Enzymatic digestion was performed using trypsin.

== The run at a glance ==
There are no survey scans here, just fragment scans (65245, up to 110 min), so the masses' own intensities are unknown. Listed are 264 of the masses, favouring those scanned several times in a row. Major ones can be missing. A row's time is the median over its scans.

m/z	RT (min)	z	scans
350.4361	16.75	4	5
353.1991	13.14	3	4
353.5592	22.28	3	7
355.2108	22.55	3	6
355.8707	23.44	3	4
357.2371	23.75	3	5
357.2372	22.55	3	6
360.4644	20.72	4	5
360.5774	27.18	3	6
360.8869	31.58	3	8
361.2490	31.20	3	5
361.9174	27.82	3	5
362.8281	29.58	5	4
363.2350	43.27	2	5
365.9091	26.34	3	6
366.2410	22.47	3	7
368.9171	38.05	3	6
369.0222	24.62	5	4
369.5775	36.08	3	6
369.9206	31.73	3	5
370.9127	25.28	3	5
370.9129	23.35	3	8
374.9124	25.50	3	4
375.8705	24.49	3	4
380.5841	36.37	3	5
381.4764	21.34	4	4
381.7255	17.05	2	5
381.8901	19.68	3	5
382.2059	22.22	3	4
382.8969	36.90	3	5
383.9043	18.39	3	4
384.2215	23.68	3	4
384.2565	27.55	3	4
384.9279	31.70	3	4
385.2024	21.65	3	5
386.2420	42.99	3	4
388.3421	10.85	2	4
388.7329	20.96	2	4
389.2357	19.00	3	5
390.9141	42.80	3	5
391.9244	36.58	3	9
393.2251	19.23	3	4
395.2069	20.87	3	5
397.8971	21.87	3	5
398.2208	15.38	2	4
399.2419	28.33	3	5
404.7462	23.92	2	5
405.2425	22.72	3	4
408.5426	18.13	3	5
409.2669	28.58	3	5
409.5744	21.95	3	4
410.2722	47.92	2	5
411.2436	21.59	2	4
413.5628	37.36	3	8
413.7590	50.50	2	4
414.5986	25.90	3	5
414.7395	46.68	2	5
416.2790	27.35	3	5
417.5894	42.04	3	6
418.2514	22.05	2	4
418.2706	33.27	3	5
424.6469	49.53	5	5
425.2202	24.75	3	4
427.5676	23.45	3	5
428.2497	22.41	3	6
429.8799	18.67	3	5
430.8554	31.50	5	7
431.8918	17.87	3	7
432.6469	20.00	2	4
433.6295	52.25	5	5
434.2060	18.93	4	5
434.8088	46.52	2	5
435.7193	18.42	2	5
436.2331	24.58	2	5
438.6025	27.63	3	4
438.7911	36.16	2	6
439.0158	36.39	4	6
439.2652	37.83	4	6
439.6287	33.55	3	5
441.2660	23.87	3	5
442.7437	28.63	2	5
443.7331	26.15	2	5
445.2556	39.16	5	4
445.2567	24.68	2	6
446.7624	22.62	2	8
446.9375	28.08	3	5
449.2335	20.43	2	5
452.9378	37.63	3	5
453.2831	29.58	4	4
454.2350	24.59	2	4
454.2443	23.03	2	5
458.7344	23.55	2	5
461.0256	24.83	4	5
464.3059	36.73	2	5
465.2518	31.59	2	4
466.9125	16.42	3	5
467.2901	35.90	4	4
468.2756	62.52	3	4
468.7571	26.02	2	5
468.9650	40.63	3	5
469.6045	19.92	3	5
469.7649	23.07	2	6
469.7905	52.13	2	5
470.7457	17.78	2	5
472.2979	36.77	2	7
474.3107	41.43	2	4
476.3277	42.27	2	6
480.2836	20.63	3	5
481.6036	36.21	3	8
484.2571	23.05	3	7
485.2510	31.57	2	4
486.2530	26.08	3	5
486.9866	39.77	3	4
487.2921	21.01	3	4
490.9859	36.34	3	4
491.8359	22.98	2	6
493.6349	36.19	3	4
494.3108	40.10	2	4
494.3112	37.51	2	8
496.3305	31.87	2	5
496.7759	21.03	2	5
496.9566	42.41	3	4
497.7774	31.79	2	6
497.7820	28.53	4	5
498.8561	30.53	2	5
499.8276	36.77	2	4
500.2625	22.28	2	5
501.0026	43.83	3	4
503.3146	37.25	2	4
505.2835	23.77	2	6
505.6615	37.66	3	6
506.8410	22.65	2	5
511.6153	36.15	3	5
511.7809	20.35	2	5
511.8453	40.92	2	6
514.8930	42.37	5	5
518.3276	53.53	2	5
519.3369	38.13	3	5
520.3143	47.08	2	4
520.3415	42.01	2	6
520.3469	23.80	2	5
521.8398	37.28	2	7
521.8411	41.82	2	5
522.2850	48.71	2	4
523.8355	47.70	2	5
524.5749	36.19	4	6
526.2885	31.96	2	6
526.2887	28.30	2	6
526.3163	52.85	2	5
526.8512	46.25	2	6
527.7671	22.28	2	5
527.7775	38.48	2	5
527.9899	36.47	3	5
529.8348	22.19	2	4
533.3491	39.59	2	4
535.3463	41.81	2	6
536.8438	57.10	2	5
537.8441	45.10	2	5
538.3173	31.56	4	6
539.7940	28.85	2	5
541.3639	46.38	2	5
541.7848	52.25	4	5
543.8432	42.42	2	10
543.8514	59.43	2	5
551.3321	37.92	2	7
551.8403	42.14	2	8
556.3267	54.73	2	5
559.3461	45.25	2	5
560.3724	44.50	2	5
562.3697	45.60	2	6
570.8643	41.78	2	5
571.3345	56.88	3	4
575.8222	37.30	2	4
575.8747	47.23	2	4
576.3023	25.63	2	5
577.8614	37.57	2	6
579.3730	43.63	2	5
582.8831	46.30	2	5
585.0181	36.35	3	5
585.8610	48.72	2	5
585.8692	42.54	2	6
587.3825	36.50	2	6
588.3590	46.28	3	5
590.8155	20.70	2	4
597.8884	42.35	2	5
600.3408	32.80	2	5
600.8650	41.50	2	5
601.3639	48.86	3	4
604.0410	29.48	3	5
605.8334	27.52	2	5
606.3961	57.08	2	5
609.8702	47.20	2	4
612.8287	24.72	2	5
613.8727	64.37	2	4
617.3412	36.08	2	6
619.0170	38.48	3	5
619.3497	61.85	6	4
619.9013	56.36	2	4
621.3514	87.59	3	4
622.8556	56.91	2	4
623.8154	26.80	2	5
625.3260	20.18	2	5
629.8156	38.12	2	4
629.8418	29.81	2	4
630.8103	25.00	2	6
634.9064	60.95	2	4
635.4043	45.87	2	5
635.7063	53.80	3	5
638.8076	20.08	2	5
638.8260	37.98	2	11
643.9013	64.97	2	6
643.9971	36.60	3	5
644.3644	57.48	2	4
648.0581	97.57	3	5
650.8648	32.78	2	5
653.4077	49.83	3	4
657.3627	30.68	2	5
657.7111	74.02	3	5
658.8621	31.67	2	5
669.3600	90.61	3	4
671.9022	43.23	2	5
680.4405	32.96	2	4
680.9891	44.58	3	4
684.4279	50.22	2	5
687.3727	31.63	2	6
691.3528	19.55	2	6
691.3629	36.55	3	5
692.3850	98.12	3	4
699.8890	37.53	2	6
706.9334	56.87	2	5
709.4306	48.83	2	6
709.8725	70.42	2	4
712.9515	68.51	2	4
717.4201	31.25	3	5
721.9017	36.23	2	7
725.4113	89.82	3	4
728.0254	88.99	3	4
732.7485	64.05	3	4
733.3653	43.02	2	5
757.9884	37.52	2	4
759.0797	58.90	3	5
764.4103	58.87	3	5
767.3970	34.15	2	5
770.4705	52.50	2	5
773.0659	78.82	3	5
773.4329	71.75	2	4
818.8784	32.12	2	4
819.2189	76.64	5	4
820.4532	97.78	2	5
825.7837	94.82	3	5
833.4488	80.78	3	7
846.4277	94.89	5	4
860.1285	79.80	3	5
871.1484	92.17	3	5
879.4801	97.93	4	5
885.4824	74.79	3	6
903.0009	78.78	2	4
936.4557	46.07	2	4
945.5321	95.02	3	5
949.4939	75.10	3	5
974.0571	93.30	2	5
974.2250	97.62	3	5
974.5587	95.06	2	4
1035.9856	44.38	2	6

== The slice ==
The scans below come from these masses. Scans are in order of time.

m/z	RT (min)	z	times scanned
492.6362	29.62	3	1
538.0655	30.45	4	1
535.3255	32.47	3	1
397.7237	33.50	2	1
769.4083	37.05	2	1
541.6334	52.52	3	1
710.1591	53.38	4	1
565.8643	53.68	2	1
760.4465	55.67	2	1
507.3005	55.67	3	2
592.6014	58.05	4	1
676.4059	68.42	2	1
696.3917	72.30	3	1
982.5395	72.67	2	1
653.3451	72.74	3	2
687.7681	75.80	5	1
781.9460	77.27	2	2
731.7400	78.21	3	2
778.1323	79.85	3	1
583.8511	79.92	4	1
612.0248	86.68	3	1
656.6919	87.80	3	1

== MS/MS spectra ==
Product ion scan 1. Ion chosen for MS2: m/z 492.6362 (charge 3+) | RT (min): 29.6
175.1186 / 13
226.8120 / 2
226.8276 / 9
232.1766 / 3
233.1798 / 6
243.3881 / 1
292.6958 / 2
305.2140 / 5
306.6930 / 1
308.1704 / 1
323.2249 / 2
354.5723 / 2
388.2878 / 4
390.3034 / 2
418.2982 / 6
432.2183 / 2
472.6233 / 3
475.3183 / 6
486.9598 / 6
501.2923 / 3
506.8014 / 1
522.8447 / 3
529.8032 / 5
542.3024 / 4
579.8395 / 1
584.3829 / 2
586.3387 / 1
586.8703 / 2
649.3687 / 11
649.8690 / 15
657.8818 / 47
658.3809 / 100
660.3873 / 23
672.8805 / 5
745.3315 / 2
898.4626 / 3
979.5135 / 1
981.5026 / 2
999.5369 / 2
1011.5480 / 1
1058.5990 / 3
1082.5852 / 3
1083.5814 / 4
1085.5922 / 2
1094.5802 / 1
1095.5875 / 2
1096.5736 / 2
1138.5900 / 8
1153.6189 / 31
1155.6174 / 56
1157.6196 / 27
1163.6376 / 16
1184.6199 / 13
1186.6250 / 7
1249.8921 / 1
Putative IDs:
#1 (tmtpro)-LGHK(tmtpro)QER | probable, 90%
Ion assignments: 175.1186 (y1), 432.2183 (y3), 501.2923 (y5++), 1058.5990 (y6), 529.8032 (y6++), 418.2982 (b1), 475.3183 (b2), 306.6930 (b3++), 522.8447 (b4++), 586.8703 (b5++), 390.3034 (a1), 584.3829 (a3), 486.9598 (p-NH3+++), 305.2140 (whole tag)

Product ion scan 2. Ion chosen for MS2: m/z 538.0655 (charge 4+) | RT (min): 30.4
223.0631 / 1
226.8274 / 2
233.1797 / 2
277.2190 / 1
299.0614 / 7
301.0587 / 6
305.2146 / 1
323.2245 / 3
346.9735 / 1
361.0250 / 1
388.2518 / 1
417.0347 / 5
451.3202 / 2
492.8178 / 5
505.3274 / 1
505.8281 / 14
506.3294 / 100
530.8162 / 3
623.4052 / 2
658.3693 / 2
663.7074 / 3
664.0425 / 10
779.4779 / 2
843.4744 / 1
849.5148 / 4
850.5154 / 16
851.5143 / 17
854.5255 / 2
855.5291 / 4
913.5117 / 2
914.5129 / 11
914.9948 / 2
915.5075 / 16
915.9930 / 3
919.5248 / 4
Putative IDs: unknown

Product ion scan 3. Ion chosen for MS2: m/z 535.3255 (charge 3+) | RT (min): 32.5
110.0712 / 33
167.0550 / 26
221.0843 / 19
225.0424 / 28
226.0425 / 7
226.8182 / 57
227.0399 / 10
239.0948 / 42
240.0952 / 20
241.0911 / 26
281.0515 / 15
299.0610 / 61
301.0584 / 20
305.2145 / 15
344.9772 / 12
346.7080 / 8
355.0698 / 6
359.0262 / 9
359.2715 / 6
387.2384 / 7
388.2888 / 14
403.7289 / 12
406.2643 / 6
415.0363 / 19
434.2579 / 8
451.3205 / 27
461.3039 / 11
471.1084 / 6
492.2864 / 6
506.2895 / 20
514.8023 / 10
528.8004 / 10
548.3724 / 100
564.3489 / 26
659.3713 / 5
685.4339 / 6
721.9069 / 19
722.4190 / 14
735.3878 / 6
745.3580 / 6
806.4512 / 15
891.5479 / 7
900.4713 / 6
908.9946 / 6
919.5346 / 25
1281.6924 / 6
Putative IDs:
#1 MK(tmtpro)QNLHPK(tmtpro) | possible, 50%
#2 MK(tmtpro)QNIHPK(tmtpro) | possible, 50%
Ion assignments, assuming the first: 451.3205 (y1), 548.3724 (y2), 685.4339 (y3), 564.3489 (b2), 346.7080 (b3++), 806.4512 (b4), 403.7289 (b4++), 919.5346 (b5), 528.8004 (b6++), 110.0712 (Imm-H), 305.2145 (whole tag)

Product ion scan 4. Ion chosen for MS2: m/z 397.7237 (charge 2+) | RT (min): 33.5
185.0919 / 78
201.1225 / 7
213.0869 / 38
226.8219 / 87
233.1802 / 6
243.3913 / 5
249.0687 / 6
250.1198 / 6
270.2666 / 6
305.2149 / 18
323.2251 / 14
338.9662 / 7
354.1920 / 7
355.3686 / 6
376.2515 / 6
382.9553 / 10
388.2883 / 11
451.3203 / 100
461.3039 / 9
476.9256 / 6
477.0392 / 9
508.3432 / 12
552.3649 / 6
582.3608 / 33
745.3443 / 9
Putative IDs: none found

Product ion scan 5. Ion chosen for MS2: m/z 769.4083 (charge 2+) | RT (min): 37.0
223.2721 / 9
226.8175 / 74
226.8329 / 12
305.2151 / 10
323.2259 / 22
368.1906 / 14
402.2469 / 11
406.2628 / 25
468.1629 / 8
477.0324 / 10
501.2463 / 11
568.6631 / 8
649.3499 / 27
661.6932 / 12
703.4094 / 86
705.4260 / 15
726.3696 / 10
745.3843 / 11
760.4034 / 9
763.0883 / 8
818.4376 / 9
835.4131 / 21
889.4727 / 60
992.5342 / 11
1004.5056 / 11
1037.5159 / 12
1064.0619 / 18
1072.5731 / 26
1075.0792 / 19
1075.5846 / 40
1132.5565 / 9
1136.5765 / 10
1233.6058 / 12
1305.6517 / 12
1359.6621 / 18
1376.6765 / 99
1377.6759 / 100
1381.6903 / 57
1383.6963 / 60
Putative IDs:
#1 (tmtpro)-TQDADTTVQVR | confident, 99%
Ion assignments: 402.2469 (y3), 703.4094 (y6), 818.4376 (y7), 889.4727 (y8), 1004.5056 (y9), 1132.5565 (y10), 406.2628 (b1), 649.3499 (b3), 835.4131 (b5), 1037.5159 (b7), 1136.5765 (b8), 760.4034 (p-H2O++), 305.2151 (whole tag)

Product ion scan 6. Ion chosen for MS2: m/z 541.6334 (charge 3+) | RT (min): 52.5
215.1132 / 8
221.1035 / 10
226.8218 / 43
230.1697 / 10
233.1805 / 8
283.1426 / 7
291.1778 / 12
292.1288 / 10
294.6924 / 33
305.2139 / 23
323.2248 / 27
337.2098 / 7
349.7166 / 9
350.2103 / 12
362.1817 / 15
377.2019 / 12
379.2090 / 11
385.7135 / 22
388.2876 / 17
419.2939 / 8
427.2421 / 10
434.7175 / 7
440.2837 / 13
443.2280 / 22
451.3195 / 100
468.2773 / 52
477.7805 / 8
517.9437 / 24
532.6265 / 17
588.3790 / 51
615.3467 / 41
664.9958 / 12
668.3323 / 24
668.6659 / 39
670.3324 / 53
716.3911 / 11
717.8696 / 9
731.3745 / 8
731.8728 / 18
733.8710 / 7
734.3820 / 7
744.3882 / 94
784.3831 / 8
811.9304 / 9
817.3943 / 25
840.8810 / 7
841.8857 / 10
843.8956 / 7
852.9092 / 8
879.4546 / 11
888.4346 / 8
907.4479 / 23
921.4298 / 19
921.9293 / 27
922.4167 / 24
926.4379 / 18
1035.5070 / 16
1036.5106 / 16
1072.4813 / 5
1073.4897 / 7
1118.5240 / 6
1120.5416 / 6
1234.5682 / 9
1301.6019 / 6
Putative IDs:
#1 (tmtpro)-YFEYQHK(tmtpro) | confident, 99%
Ion assignments: 451.3195 (y1), 588.3790 (y2), 294.6924 (y2++), 468.2773 (b1), 615.3467 (b2), 744.3882 (b3), 907.4479 (b4), 1035.5070 (b5), 350.2103 (y3-NH3++), 440.2837 (a1), 716.3911 (a3), 879.4546 (a4), 305.2139 (whole tag), 1036.5106 (b5 isotope)

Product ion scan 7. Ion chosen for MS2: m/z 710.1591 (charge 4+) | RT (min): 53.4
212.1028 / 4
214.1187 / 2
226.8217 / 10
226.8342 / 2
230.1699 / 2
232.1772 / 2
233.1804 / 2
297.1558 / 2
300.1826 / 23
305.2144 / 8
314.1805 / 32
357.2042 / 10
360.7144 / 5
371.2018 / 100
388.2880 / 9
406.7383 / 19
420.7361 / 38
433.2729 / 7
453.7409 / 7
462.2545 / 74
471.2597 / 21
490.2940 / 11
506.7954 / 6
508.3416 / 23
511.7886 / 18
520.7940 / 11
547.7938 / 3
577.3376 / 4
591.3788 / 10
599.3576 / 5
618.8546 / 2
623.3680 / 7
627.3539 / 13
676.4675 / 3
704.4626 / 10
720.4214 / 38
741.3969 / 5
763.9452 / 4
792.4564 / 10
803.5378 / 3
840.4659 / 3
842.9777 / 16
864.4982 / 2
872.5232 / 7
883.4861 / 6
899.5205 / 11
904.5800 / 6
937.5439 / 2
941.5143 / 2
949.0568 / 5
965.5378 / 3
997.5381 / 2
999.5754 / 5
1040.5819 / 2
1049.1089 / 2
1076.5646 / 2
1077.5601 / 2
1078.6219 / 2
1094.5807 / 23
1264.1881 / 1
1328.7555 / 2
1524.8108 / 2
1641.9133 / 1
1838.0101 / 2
Putative IDs:
#1 (tmtpro)-QGHNVTVLTGK(tmtpro)PNYPDGK(tmtpro) | confident, 99%
Ion assignments: 508.3416 (y2), 623.3680 (y3), 720.4214 (y4), 360.7144 (y4++), 883.4861 (y5), 1094.5807 (y7), 547.7938 (y7++), 763.9452 (y8++), 792.4564 (y9++), 842.9777 (y10++), 899.5205 (y11++), 949.0568 (y12++), 999.5754 (y13++), 1049.1089 (y14++), 433.2729 (b1), 490.2940 (b2), 627.3539 (b3), 314.1805 (b3++), 741.3969 (b4), 371.2018 (b4++), 840.4659 (b5), 420.7361 (b5++), 941.5143 (b6), 471.2597 (b6++), 1040.5819 (b7), 520.7940 (b7++), 577.3376 (b8++), 872.5232 (b11++), 1076.5646 (y7-H2O), 1077.5601 (y7-NH3), 462.2545 (b6-H2O++), 511.7886 (b7-H2O++), 618.8546 (b9-H2O++), 599.3576 (a3), 212.1028 (internal PN), 214.1187 (internal NV), 591.3788 (internal TGK(tmtpro)), 704.4626 (internal LTGK(tmtpro)), 305.2144 (whole tag)

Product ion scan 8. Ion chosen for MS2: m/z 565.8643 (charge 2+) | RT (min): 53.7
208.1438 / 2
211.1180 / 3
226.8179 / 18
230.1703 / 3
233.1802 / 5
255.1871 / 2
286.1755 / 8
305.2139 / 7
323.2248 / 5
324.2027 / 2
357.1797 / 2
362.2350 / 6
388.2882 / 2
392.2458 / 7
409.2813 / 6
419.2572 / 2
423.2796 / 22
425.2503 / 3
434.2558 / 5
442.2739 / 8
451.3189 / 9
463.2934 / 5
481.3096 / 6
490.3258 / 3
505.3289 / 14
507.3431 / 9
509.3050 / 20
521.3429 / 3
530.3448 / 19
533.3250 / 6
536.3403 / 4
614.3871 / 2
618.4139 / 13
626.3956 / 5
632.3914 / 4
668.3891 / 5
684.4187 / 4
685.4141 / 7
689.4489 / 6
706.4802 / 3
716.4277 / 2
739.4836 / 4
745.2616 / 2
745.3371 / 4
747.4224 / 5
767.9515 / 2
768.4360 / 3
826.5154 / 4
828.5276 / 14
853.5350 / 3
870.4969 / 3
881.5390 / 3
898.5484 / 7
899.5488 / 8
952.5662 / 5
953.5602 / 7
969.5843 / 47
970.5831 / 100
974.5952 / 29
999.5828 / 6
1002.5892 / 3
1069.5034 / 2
Putative IDs:
#1 (tmtpro)-SIIARPVA | confident, 99%
Ion assignments: 286.1755 (y3), 442.2739 (y4), 626.3956 (y6), 739.4836 (y7), 392.2458 (b1), 505.3289 (b2), 618.4139 (b3), 689.4489 (b4), 423.2796 (b5++), 521.3429 (b7++), 425.2503 (y4-NH3), 828.5276 (b5-NH3), 463.2934 (b6-NH3++), 305.2139 (whole tag)

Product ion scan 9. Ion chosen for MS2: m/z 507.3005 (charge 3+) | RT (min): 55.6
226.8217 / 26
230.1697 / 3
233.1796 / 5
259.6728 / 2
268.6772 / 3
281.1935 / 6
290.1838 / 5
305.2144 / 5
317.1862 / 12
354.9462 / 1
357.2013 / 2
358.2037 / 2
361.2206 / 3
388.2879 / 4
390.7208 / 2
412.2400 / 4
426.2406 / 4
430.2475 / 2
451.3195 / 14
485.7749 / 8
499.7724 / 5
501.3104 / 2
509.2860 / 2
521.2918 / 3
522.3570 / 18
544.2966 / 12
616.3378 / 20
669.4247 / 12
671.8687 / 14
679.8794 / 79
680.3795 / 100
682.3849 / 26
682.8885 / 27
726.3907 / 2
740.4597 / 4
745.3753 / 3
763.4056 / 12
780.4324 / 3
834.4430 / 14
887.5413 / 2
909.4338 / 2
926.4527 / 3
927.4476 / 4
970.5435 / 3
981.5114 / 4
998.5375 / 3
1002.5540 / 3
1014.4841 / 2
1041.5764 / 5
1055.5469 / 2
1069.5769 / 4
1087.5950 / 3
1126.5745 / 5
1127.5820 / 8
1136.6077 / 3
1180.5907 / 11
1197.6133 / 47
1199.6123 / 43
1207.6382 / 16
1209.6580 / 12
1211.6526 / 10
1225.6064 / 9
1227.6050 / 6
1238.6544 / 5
Putative IDs:
#1 (tmtpro)-GRDFAFAK(tmtpro) | confident, 99%
Ion assignments: 451.3195 (y1), 522.3570 (y2), 669.4247 (y3), 740.4597 (y4), 887.5413 (y5), 1002.5540 (y6), 259.6728 (b2++), 317.1862 (b3++), 780.4324 (b4), 390.7208 (b4++), 426.2406 (b5++), 998.5375 (b6), 499.7724 (b6++), 1069.5769 (b7), 501.3104 (b2-NH3), 616.3378 (b3-NH3), 763.4056 (b4-NH3), 834.4430 (b5-NH3), 981.5114 (b6-NH3), 970.5435 (a6), 1041.5764 (a7), 305.2144 (whole tag)

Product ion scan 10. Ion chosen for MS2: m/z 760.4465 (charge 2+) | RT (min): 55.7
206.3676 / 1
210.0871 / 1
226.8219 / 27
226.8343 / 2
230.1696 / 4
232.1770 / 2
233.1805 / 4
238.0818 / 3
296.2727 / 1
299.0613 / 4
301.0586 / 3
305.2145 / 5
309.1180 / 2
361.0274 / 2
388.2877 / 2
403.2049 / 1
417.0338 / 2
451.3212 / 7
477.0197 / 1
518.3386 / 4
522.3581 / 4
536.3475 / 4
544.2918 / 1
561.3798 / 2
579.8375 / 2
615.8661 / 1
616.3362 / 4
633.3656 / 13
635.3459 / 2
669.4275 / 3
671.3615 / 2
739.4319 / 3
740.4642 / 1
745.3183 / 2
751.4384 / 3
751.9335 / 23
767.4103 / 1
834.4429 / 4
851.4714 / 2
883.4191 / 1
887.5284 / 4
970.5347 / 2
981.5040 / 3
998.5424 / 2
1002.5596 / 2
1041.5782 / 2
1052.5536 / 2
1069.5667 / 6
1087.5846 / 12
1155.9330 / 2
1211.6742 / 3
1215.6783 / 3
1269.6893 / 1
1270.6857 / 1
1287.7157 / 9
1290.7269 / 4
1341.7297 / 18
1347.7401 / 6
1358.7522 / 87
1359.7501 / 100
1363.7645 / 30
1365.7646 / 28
Same neutral mass as scan 9, at another charge and at about the same time. The peaks in common include scan 9's b6, y1, y2, y3, y4, y5 and y6.
Putative IDs:
#1 (tmtpro)-GRDFAFAK(tmtpro) | confident, 99%
Ion assignments: 451.3212 (y1), 522.3581 (y2), 669.4275 (y3), 740.4642 (y4), 887.5284 (y5), 1002.5596 (y6), 579.8375 (y7++), 518.3386 (b2), 633.3656 (b3), 851.4714 (b5), 998.5424 (b6), 616.3362 (b3-NH3), 834.4429 (b5-NH3), 1052.5536 (b7-NH3), 751.4384 (p-H2O++), 751.9335 (p-NH3++), 305.2145 (whole tag)

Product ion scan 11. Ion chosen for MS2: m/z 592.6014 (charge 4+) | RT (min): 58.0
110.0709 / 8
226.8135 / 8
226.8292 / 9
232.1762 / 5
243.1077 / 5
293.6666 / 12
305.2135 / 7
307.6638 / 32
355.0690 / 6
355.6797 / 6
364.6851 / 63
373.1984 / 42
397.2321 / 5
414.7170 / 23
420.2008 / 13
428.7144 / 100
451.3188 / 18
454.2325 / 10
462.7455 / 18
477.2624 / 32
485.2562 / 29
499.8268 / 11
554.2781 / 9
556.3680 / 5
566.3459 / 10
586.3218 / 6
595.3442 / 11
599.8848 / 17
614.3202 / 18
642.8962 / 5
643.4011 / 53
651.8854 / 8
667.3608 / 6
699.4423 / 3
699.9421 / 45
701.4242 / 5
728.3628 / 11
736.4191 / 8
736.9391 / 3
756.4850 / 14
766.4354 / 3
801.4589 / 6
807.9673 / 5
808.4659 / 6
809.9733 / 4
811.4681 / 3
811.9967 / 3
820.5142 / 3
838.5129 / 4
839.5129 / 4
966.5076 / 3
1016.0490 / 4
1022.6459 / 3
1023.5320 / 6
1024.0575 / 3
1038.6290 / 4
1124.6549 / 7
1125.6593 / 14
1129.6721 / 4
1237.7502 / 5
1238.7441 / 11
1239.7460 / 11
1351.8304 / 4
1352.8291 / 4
Putative IDs:
#1 (tmtpro)-GDHNQLISSIK(tmtpro)DK(tmtpro) | confident, 99%
Ion assignments: 451.3188 (y1), 566.3459 (y2), 499.8268 (y3++), 556.3680 (y4++), 599.8848 (y5++), 643.4011 (y6++), 699.9421 (y7++), 756.4850 (y8++), 820.5142 (y9++), 477.2624 (b2), 614.3202 (b3), 307.6638 (b3++), 728.3628 (b4), 364.6851 (b4++), 428.7144 (b5++), 485.2562 (b6++), 811.9967 (y9-NH3++), 355.6797 (b4-H2O++), 420.2008 (b5-NH3++), 586.3218 (a3), 243.1077 (internal NQ), 110.0709 (Imm-H), 305.2135 (whole tag)

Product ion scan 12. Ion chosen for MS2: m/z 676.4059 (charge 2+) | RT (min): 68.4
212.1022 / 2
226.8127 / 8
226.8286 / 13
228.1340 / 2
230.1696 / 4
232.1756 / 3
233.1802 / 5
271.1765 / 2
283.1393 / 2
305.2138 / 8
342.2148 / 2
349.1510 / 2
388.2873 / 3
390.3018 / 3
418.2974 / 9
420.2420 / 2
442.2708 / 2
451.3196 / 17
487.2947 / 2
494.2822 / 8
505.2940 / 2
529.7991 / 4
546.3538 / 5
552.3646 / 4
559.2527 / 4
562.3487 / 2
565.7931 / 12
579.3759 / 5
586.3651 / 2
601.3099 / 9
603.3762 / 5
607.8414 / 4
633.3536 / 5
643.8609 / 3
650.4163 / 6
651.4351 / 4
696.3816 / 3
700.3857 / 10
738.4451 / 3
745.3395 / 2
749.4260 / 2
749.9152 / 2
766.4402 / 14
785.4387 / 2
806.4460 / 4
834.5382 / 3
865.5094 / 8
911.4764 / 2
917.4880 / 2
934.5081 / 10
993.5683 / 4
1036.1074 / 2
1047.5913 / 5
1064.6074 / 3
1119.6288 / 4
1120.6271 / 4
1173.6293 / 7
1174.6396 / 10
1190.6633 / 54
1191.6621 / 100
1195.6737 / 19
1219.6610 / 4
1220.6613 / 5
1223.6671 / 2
Putative IDs:
#1 (tmtpro)-LQGYVQALR | confident, 99%
Ion assignments: 487.2947 (y4), 586.3651 (y5), 749.4260 (y6), 806.4460 (y7), 934.5081 (y8), 418.2974 (b1), 546.3538 (b2), 603.3762 (b3), 766.4402 (b4), 865.5094 (b5), 993.5683 (b6), 1064.6074 (b7), 271.1765 (y2-NH3), 342.2148 (y3-NH3), 917.4880 (y8-NH3), 1047.5913 (b7-NH3), 390.3018 (a1), 738.4451 (a4), 305.2138 (whole tag)

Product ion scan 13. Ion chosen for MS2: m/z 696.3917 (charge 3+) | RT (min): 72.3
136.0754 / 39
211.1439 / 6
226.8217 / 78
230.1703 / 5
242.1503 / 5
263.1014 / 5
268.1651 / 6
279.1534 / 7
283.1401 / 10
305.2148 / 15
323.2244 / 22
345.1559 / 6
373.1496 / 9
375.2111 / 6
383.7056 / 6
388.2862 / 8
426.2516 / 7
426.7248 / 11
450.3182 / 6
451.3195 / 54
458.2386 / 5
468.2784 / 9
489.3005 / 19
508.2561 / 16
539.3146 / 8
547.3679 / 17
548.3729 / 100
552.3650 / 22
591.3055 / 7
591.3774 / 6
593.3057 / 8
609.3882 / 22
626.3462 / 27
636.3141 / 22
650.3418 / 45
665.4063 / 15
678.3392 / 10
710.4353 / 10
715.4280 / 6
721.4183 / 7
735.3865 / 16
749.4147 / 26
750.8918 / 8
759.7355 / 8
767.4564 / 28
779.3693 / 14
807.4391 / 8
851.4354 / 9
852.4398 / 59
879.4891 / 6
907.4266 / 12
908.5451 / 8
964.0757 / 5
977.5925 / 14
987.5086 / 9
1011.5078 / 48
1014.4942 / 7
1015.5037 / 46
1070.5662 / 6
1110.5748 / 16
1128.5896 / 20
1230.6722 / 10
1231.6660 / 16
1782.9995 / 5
Putative IDs:
#1 (tmtpro)-NSSGVFDVPIGTGTK(tmtpro) | confident, 99%
Ion assignments: 451.3195 (y1), 552.3650 (y2), 609.3882 (y3), 710.4353 (y4), 767.4564 (y5), 977.5925 (y7), 489.3005 (y7++), 650.3418 (b4), 749.4147 (b5), 1011.5078 (b7), 1110.5748 (b8), 591.3774 (y3-H2O), 721.4183 (a5), 268.1651 (internal PIG), 305.2148 (whole tag)
Apparently also in the isolation window: (tmtpro)-YASPEYIQATLPK(tmtpro) (3+), giving 539.3146 (b2), 548.3729 (y2), 626.3462 (b3), 852.4398 (b5), 1015.5037 (b6), 1128.5896 (b7)

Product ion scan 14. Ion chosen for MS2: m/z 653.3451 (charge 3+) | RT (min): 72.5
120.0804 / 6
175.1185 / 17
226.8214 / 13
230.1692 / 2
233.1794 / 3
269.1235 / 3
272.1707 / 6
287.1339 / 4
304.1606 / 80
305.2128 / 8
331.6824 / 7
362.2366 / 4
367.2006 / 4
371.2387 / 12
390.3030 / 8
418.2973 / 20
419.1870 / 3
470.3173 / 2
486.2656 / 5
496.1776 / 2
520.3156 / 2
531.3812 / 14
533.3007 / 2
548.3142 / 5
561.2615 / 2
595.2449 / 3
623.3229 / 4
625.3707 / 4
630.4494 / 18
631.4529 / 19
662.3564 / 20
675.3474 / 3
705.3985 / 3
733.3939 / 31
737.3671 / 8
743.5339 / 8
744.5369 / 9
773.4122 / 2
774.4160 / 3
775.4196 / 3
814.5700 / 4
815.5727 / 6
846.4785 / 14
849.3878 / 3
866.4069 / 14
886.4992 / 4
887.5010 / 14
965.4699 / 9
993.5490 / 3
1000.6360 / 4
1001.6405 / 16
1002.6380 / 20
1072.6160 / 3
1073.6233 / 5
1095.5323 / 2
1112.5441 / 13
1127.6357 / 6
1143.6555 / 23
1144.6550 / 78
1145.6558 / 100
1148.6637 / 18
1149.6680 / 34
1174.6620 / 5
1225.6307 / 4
Putative IDs:
#1 (tmtpro)-GWNALFVENHDVPR | confident, 99%
Ion assignments: 175.1185 (y1), 272.1707 (y2), 371.2387 (y3), 486.2656 (y4), 623.3229 (y5), 737.3671 (y6), 866.4069 (y7), 965.4699 (y8), 1112.5441 (y9), 1225.6307 (y10), 362.2366 (b1), 548.3142 (b2), 662.3564 (b3), 733.3939 (b4), 846.4785 (b5), 993.5490 (b6), 849.3878 (y7-NH3), 520.3156 (a2), 705.3985 (a4), 496.1776 (internal ENHD), 120.0804 (Imm-F), 305.2128 (whole tag)
Apparently also in the isolation window: (tmtpro)-ILVIAADER (2+), giving 304.1606 (y2), 419.1870 (y3), 531.3812 (b2), 561.2615 (y5), 630.4494 (b3), 743.5339 (b4), 773.4122 (y7), 814.5700 (b5), 886.4992 (y8), 1000.6360 (b7)

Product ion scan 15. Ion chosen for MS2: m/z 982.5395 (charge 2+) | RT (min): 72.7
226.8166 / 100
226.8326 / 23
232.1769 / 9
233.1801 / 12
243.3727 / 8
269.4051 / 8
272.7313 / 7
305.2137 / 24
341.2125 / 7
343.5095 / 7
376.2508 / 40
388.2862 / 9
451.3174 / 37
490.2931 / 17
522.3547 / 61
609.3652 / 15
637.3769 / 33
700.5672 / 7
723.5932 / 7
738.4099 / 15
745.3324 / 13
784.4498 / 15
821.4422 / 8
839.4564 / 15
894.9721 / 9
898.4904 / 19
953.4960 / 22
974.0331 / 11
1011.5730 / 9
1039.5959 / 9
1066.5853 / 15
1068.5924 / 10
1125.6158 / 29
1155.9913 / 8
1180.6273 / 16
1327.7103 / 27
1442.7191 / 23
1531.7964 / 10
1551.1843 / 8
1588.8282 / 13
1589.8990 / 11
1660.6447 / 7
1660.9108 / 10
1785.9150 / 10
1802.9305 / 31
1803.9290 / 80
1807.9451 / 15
Putative IDs:
#1 (tmtpro)-AGGFTTGGLNFDAK(tmtpro) | confident, 99%
Ion assignments: 451.3174 (y1), 522.3547 (y2), 637.3769 (y3), 784.4498 (y4), 898.4904 (y5), 1011.5730 (y6), 1068.5924 (y7), 1125.6158 (y8), 1531.7964 (y12), 1588.8282 (y13), 376.2508 (b1), 490.2931 (b3), 738.4099 (b5), 839.4564 (b6), 953.4960 (b8), 1066.5853 (b9), 1180.6273 (b10), 1327.7103 (b11), 1442.7191 (b12), 821.4422 (b6-H2O), 974.0331 (p-NH3++), 305.2137 (whole tag)

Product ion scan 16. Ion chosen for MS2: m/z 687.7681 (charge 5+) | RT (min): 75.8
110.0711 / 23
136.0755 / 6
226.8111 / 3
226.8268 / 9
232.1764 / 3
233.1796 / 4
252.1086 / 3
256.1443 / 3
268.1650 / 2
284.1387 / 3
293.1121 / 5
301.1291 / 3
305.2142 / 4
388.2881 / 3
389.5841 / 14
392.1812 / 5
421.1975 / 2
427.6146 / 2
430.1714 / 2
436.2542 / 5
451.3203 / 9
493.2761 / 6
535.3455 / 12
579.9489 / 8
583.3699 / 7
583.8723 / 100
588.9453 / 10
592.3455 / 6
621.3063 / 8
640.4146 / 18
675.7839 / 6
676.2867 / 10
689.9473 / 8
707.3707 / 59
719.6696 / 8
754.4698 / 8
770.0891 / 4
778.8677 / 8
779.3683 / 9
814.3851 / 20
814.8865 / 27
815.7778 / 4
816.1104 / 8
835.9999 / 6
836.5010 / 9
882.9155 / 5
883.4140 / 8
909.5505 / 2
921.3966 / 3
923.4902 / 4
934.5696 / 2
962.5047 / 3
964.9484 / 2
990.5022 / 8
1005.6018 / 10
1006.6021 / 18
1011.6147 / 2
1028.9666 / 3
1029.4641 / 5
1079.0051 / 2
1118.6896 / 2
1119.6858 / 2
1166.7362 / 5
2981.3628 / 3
Putative IDs:
#1 (tmtpro)-MGVDPWHNWEAHYEVLPGK(tmtpro)EK(tmtpro) | confident, 99%
Ion assignments: 451.3203 (y1), 535.3455 (y4++), 1166.7362 (y5), 583.8723 (y5++), 389.5841 (y5+++), 640.4146 (y6++), 689.9473 (y7++), 754.4698 (y8++), 835.9999 (y9++), 770.0891 (y14+++), 815.7778 (y15+++), 436.2542 (b1), 493.2761 (b2), 592.3455 (b3), 707.3707 (b4), 990.5022 (b6), 621.3063 (b8++), 778.8677 (b10++), 814.3851 (b11++), 882.9155 (b12++), 588.9453 (b12+++), 1028.9666 (b14++), 962.5047 (a6), 252.1086 (internal HN), 256.1443 (internal PW-CO), 268.1650 (internal LPG), 284.1387 (internal PW), 293.1121 (internal YE), 301.1291 (internal NW), 392.1812 (internal YEV), 421.1975 (internal PWH), 430.1714 (internal NWE), 110.0711 (Imm-H), 136.0755 (Imm-Y), 305.2142 (whole tag), 779.3683 (b10++ isotope), 814.8865 (b11++ isotope), 816.1104 (y15+++ isotope), 836.5010 (y9++ isotope), 883.4140 (b12++ isotope), 1029.4641 (b14++ isotope)

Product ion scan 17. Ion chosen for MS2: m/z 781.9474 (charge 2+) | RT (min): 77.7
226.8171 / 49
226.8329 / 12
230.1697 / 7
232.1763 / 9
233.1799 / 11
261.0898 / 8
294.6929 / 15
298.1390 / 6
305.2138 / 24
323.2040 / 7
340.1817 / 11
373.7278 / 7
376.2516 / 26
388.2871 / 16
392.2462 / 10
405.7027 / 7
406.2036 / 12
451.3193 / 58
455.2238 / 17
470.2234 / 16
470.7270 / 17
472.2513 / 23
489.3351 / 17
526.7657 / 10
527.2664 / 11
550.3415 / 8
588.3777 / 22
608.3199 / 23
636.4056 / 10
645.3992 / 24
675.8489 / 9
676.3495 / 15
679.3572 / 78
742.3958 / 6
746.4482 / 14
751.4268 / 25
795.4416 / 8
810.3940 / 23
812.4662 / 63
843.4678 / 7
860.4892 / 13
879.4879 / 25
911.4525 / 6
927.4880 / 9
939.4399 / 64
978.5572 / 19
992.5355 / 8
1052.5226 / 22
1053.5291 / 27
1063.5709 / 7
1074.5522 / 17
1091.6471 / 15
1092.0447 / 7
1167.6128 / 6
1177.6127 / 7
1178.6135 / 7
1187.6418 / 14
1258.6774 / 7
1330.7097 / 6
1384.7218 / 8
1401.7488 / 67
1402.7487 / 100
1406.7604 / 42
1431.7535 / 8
Putative IDs:
#1 (tmtpro)-ALFDQVLPAER | confident, 99%
Ion assignments: 472.2513 (y4), 812.4662 (y7), 927.4880 (y8), 1074.5522 (y9), 1187.6418 (y10), 376.2516 (b1), 489.3351 (b2), 636.4056 (b3), 751.4268 (b4), 879.4879 (b5), 978.5572 (b6), 1091.6471 (b7), 455.2238 (y4-NH3), 795.4416 (y7-NH3), 298.1390 (internal PAE), 305.2138 (whole tag)
Apparently also in the isolation window: (tmtpro)-SSEAMELLNAMNTGHK(tmtpro) (3+), giving 451.3193 (y1), 588.3777 (y2), 608.3199 (b3), 645.3992 (y3), 679.3572 (b4), 746.4482 (y4), 810.3940 (b5), 860.4892 (y5), 939.4399 (b6), 1052.5226 (b7)

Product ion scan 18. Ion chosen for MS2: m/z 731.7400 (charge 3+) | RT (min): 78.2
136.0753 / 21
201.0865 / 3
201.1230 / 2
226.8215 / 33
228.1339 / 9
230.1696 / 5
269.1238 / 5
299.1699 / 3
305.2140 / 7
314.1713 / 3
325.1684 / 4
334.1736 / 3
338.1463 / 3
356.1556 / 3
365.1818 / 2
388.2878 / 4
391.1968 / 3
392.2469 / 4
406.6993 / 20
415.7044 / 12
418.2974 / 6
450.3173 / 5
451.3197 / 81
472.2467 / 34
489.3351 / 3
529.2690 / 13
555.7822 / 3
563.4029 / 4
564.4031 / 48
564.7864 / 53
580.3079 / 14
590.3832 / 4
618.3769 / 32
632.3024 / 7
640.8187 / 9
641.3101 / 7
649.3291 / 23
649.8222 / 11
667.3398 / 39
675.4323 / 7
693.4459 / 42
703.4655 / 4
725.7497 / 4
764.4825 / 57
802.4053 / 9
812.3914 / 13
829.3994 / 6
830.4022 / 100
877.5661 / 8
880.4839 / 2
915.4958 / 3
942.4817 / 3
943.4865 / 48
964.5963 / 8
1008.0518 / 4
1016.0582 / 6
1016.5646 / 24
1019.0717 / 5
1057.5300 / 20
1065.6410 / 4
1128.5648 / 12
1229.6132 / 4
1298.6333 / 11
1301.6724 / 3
Putative IDs:
#1 (tmtpro)-SGMSYINATSIAEIK(tmtpro) | confident, 99%
Ion assignments: 451.3197 (y1), 564.4031 (y2), 693.4459 (y3), 764.4825 (y4), 877.5661 (y5), 964.5963 (y6), 1065.6410 (y7), 392.2469 (b1), 580.3079 (b3), 667.3398 (b4), 830.4022 (b5), 943.4865 (b6), 1057.5300 (b7), 1128.5648 (b8), 1229.6132 (b9), 675.4323 (y3-H2O), 649.3291 (b4-H2O), 812.3914 (b5-H2O), 1298.6333 (b10-H2O), 802.4053 (a5), 915.4958 (a6), 201.0865 (internal AE), 201.1230 (internal SI), 228.1339 (internal IN), 299.1699 (internal INA), 314.1713 (internal IAE), 391.1968 (internal YIN), 136.0753 (Imm-Y), 305.2140 (whole tag)

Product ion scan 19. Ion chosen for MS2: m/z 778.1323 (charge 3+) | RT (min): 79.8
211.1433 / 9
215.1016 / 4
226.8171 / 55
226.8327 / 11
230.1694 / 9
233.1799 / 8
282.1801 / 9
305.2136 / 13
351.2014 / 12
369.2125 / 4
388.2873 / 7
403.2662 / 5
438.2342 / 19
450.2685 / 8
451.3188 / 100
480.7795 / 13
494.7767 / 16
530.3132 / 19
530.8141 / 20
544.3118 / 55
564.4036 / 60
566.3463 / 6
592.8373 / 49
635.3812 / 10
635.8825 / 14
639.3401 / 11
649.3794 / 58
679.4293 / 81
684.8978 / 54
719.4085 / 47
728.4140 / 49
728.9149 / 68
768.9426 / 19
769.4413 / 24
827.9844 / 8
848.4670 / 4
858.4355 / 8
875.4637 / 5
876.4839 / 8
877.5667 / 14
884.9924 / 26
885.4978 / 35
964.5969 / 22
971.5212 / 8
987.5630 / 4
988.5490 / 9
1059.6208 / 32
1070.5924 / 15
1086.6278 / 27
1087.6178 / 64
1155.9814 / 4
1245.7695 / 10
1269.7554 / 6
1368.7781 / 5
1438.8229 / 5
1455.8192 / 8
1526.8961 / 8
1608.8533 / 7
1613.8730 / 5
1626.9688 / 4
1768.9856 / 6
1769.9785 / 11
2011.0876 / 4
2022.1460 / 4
Putative IDs:
#1 (tmtpro)-NNRGELVPIASVVDIK(tmtpro) | confident, 99%
Ion assignments: 451.3188 (y1), 564.4036 (y2), 679.4293 (y3), 877.5667 (y5), 964.5969 (y6), 1245.7695 (y9), 875.4637 (b5), 438.2342 (b5++), 988.5490 (b6), 494.7767 (b6++), 1087.6178 (b7), 544.3118 (b7++), 592.8373 (b8++), 649.3794 (b9++), 1368.7781 (b10), 684.8978 (b10++), 1455.8192 (b11), 728.4140 (b11++), 1768.9856 (b14), 884.9924 (b14++), 566.3463 (y8-NH3++), 1626.9688 (y13-NH3), 858.4355 (b5-NH3), 971.5212 (b6-NH3), 1070.5924 (b7-NH3), 719.4085 (b11-H2O++), 768.9426 (b12-H2O++), 769.4413 (b12-NH3++), 876.4839 (b14-NH3++), 1059.6208 (a7), 211.1433 (internal PI), 215.1016 (internal VD), 282.1801 (internal PIA), 369.2125 (internal PIAS), 305.2136 (whole tag), 728.9149 (b11++ isotope), 885.4978 (b14++ isotope), 1769.9785 (b14 isotope)

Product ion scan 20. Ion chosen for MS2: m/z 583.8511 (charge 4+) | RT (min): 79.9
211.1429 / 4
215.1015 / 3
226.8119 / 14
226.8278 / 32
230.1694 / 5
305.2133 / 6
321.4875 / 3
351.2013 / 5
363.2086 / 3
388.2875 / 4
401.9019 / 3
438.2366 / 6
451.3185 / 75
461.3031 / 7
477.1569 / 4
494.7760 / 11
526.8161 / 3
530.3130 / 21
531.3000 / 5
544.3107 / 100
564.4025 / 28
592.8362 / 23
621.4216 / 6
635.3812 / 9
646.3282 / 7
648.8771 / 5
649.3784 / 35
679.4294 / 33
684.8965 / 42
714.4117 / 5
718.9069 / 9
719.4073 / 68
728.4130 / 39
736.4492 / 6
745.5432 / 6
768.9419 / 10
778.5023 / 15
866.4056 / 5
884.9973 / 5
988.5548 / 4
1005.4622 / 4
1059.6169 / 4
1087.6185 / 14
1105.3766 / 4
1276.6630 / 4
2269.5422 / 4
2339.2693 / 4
The same neutral mass as scan 19, at another charge and at about the same time. Recurring here: scan 19's b8++, b9++, b10++, b11++, b14++, y1, y2 and y3.
Putative IDs:
#1 (tmtpro)-NNRGELVPIASVVDIK(tmtpro) | confident, 99%
Ion assignments: 451.3185 (y1), 564.4025 (y2), 679.4294 (y3), 778.5023 (y4), 438.2366 (b5++), 988.5548 (b6), 494.7760 (b6++), 1087.6185 (b7), 544.3107 (b7++), 592.8362 (b8++), 649.3784 (b9++), 684.8965 (b10++), 728.4130 (b11++), 884.9973 (b14++), 719.4073 (b11-H2O++), 768.9419 (b12-H2O++), 1059.6169 (a7), 211.1429 (internal PI), 215.1015 (internal VD), 305.2133 (whole tag)

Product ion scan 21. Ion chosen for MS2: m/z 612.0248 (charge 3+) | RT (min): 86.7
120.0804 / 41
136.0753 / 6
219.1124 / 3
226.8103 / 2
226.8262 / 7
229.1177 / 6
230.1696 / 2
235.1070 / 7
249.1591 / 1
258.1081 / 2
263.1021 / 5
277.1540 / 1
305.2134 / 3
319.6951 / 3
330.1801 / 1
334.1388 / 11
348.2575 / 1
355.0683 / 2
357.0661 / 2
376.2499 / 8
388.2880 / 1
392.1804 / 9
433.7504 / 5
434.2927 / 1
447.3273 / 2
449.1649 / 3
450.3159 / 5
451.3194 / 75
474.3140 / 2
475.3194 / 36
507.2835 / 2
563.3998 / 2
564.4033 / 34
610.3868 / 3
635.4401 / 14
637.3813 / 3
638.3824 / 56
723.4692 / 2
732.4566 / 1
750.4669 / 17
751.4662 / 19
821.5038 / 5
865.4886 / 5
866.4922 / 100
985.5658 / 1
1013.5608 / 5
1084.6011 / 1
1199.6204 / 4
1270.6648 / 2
Putative IDs:
#1 (tmtpro)-AVYLDFADAIK(tmtpro) | confident, 99%
Ion assignments: 451.3194 (y1), 564.4033 (y2), 635.4401 (y3), 750.4669 (y4), 821.5038 (y5), 376.2499 (b1), 475.3194 (b2), 638.3824 (b3), 751.4662 (b4), 866.4922 (b5), 1013.5608 (b6), 1084.6011 (b7), 1199.6204 (b8), 1270.6648 (b9), 434.2927 (y1-NH3), 732.4566 (y4-H2O), 348.2575 (a1), 447.3273 (a2), 610.3868 (a3), 723.4692 (a4), 985.5658 (a6), 219.1124 (internal FA), 229.1177 (internal LD), 235.1070 (internal DF-CO), 249.1591 (internal YL-CO), 258.1081 (internal ADA), 263.1021 (internal DF), 277.1540 (internal YL), 334.1388 (internal DFA), 392.1804 (internal YLD), 449.1649 (internal DFAD), 120.0804 (Imm-F), 136.0753 (Imm-Y), 305.2134 (whole tag)

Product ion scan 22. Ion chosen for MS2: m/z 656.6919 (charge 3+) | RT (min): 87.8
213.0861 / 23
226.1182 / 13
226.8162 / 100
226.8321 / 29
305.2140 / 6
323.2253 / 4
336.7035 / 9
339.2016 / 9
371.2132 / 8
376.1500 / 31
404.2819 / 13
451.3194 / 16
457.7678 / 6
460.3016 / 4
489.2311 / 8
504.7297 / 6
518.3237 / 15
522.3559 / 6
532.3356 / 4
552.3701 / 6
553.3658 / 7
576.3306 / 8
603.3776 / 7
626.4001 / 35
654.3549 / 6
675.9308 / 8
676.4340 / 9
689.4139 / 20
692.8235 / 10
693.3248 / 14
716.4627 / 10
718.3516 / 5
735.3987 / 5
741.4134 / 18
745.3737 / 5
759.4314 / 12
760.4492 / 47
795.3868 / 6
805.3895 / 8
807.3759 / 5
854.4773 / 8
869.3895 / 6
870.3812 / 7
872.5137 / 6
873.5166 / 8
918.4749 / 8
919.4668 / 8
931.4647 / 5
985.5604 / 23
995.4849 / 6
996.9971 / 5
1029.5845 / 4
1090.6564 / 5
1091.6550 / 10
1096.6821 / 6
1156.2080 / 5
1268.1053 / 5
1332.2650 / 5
Putative IDs: no confident match

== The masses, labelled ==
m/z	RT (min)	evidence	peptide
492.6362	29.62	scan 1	(tmtpro)-LGHK(tmtpro)QER
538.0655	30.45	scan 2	no label
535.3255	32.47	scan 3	MK(tmtpro)QNLHPK(tmtpro) (I or L uncertain)
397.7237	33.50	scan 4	no label
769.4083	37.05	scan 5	(tmtpro)-TQDADTTVQVR
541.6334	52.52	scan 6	(tmtpro)-YFEYQHK(tmtpro)
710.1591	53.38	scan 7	(tmtpro)-QGHNVTVLTGK(tmtpro)PNYPDGK(tmtpro)
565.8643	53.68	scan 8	(tmtpro)-SIIARPVA
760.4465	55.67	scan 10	(tmtpro)-GRDFAFAK(tmtpro)
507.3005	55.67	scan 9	(tmtpro)-GRDFAFAK(tmtpro)
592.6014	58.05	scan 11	(tmtpro)-GDHNQLISSIK(tmtpro)DK(tmtpro)
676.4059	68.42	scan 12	(tmtpro)-LQGYVQALR
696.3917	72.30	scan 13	(tmtpro)-NSSGVFDVPIGTGTK(tmtpro)
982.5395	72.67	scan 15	(tmtpro)-AGGFTTGGLNFDAK(tmtpro)
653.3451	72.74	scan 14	(tmtpro)-GWNALFVENHDVPR
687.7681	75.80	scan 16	(tmtpro)-MGVDPWHNWEAHYEVLPGK(tmtpro)EK(tmtpro)
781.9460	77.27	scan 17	(tmtpro)-ALFDQVLPAER
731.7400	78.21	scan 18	(tmtpro)-SGMSYINATSIAEIK(tmtpro)
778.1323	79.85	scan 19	(tmtpro)-NNRGELVPIASVVDIK(tmtpro)
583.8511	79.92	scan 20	(tmtpro)-NNRGELVPIASVVDIK(tmtpro)
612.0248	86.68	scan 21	(tmtpro)-AVYLDFADAIK(tmtpro)
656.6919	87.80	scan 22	no label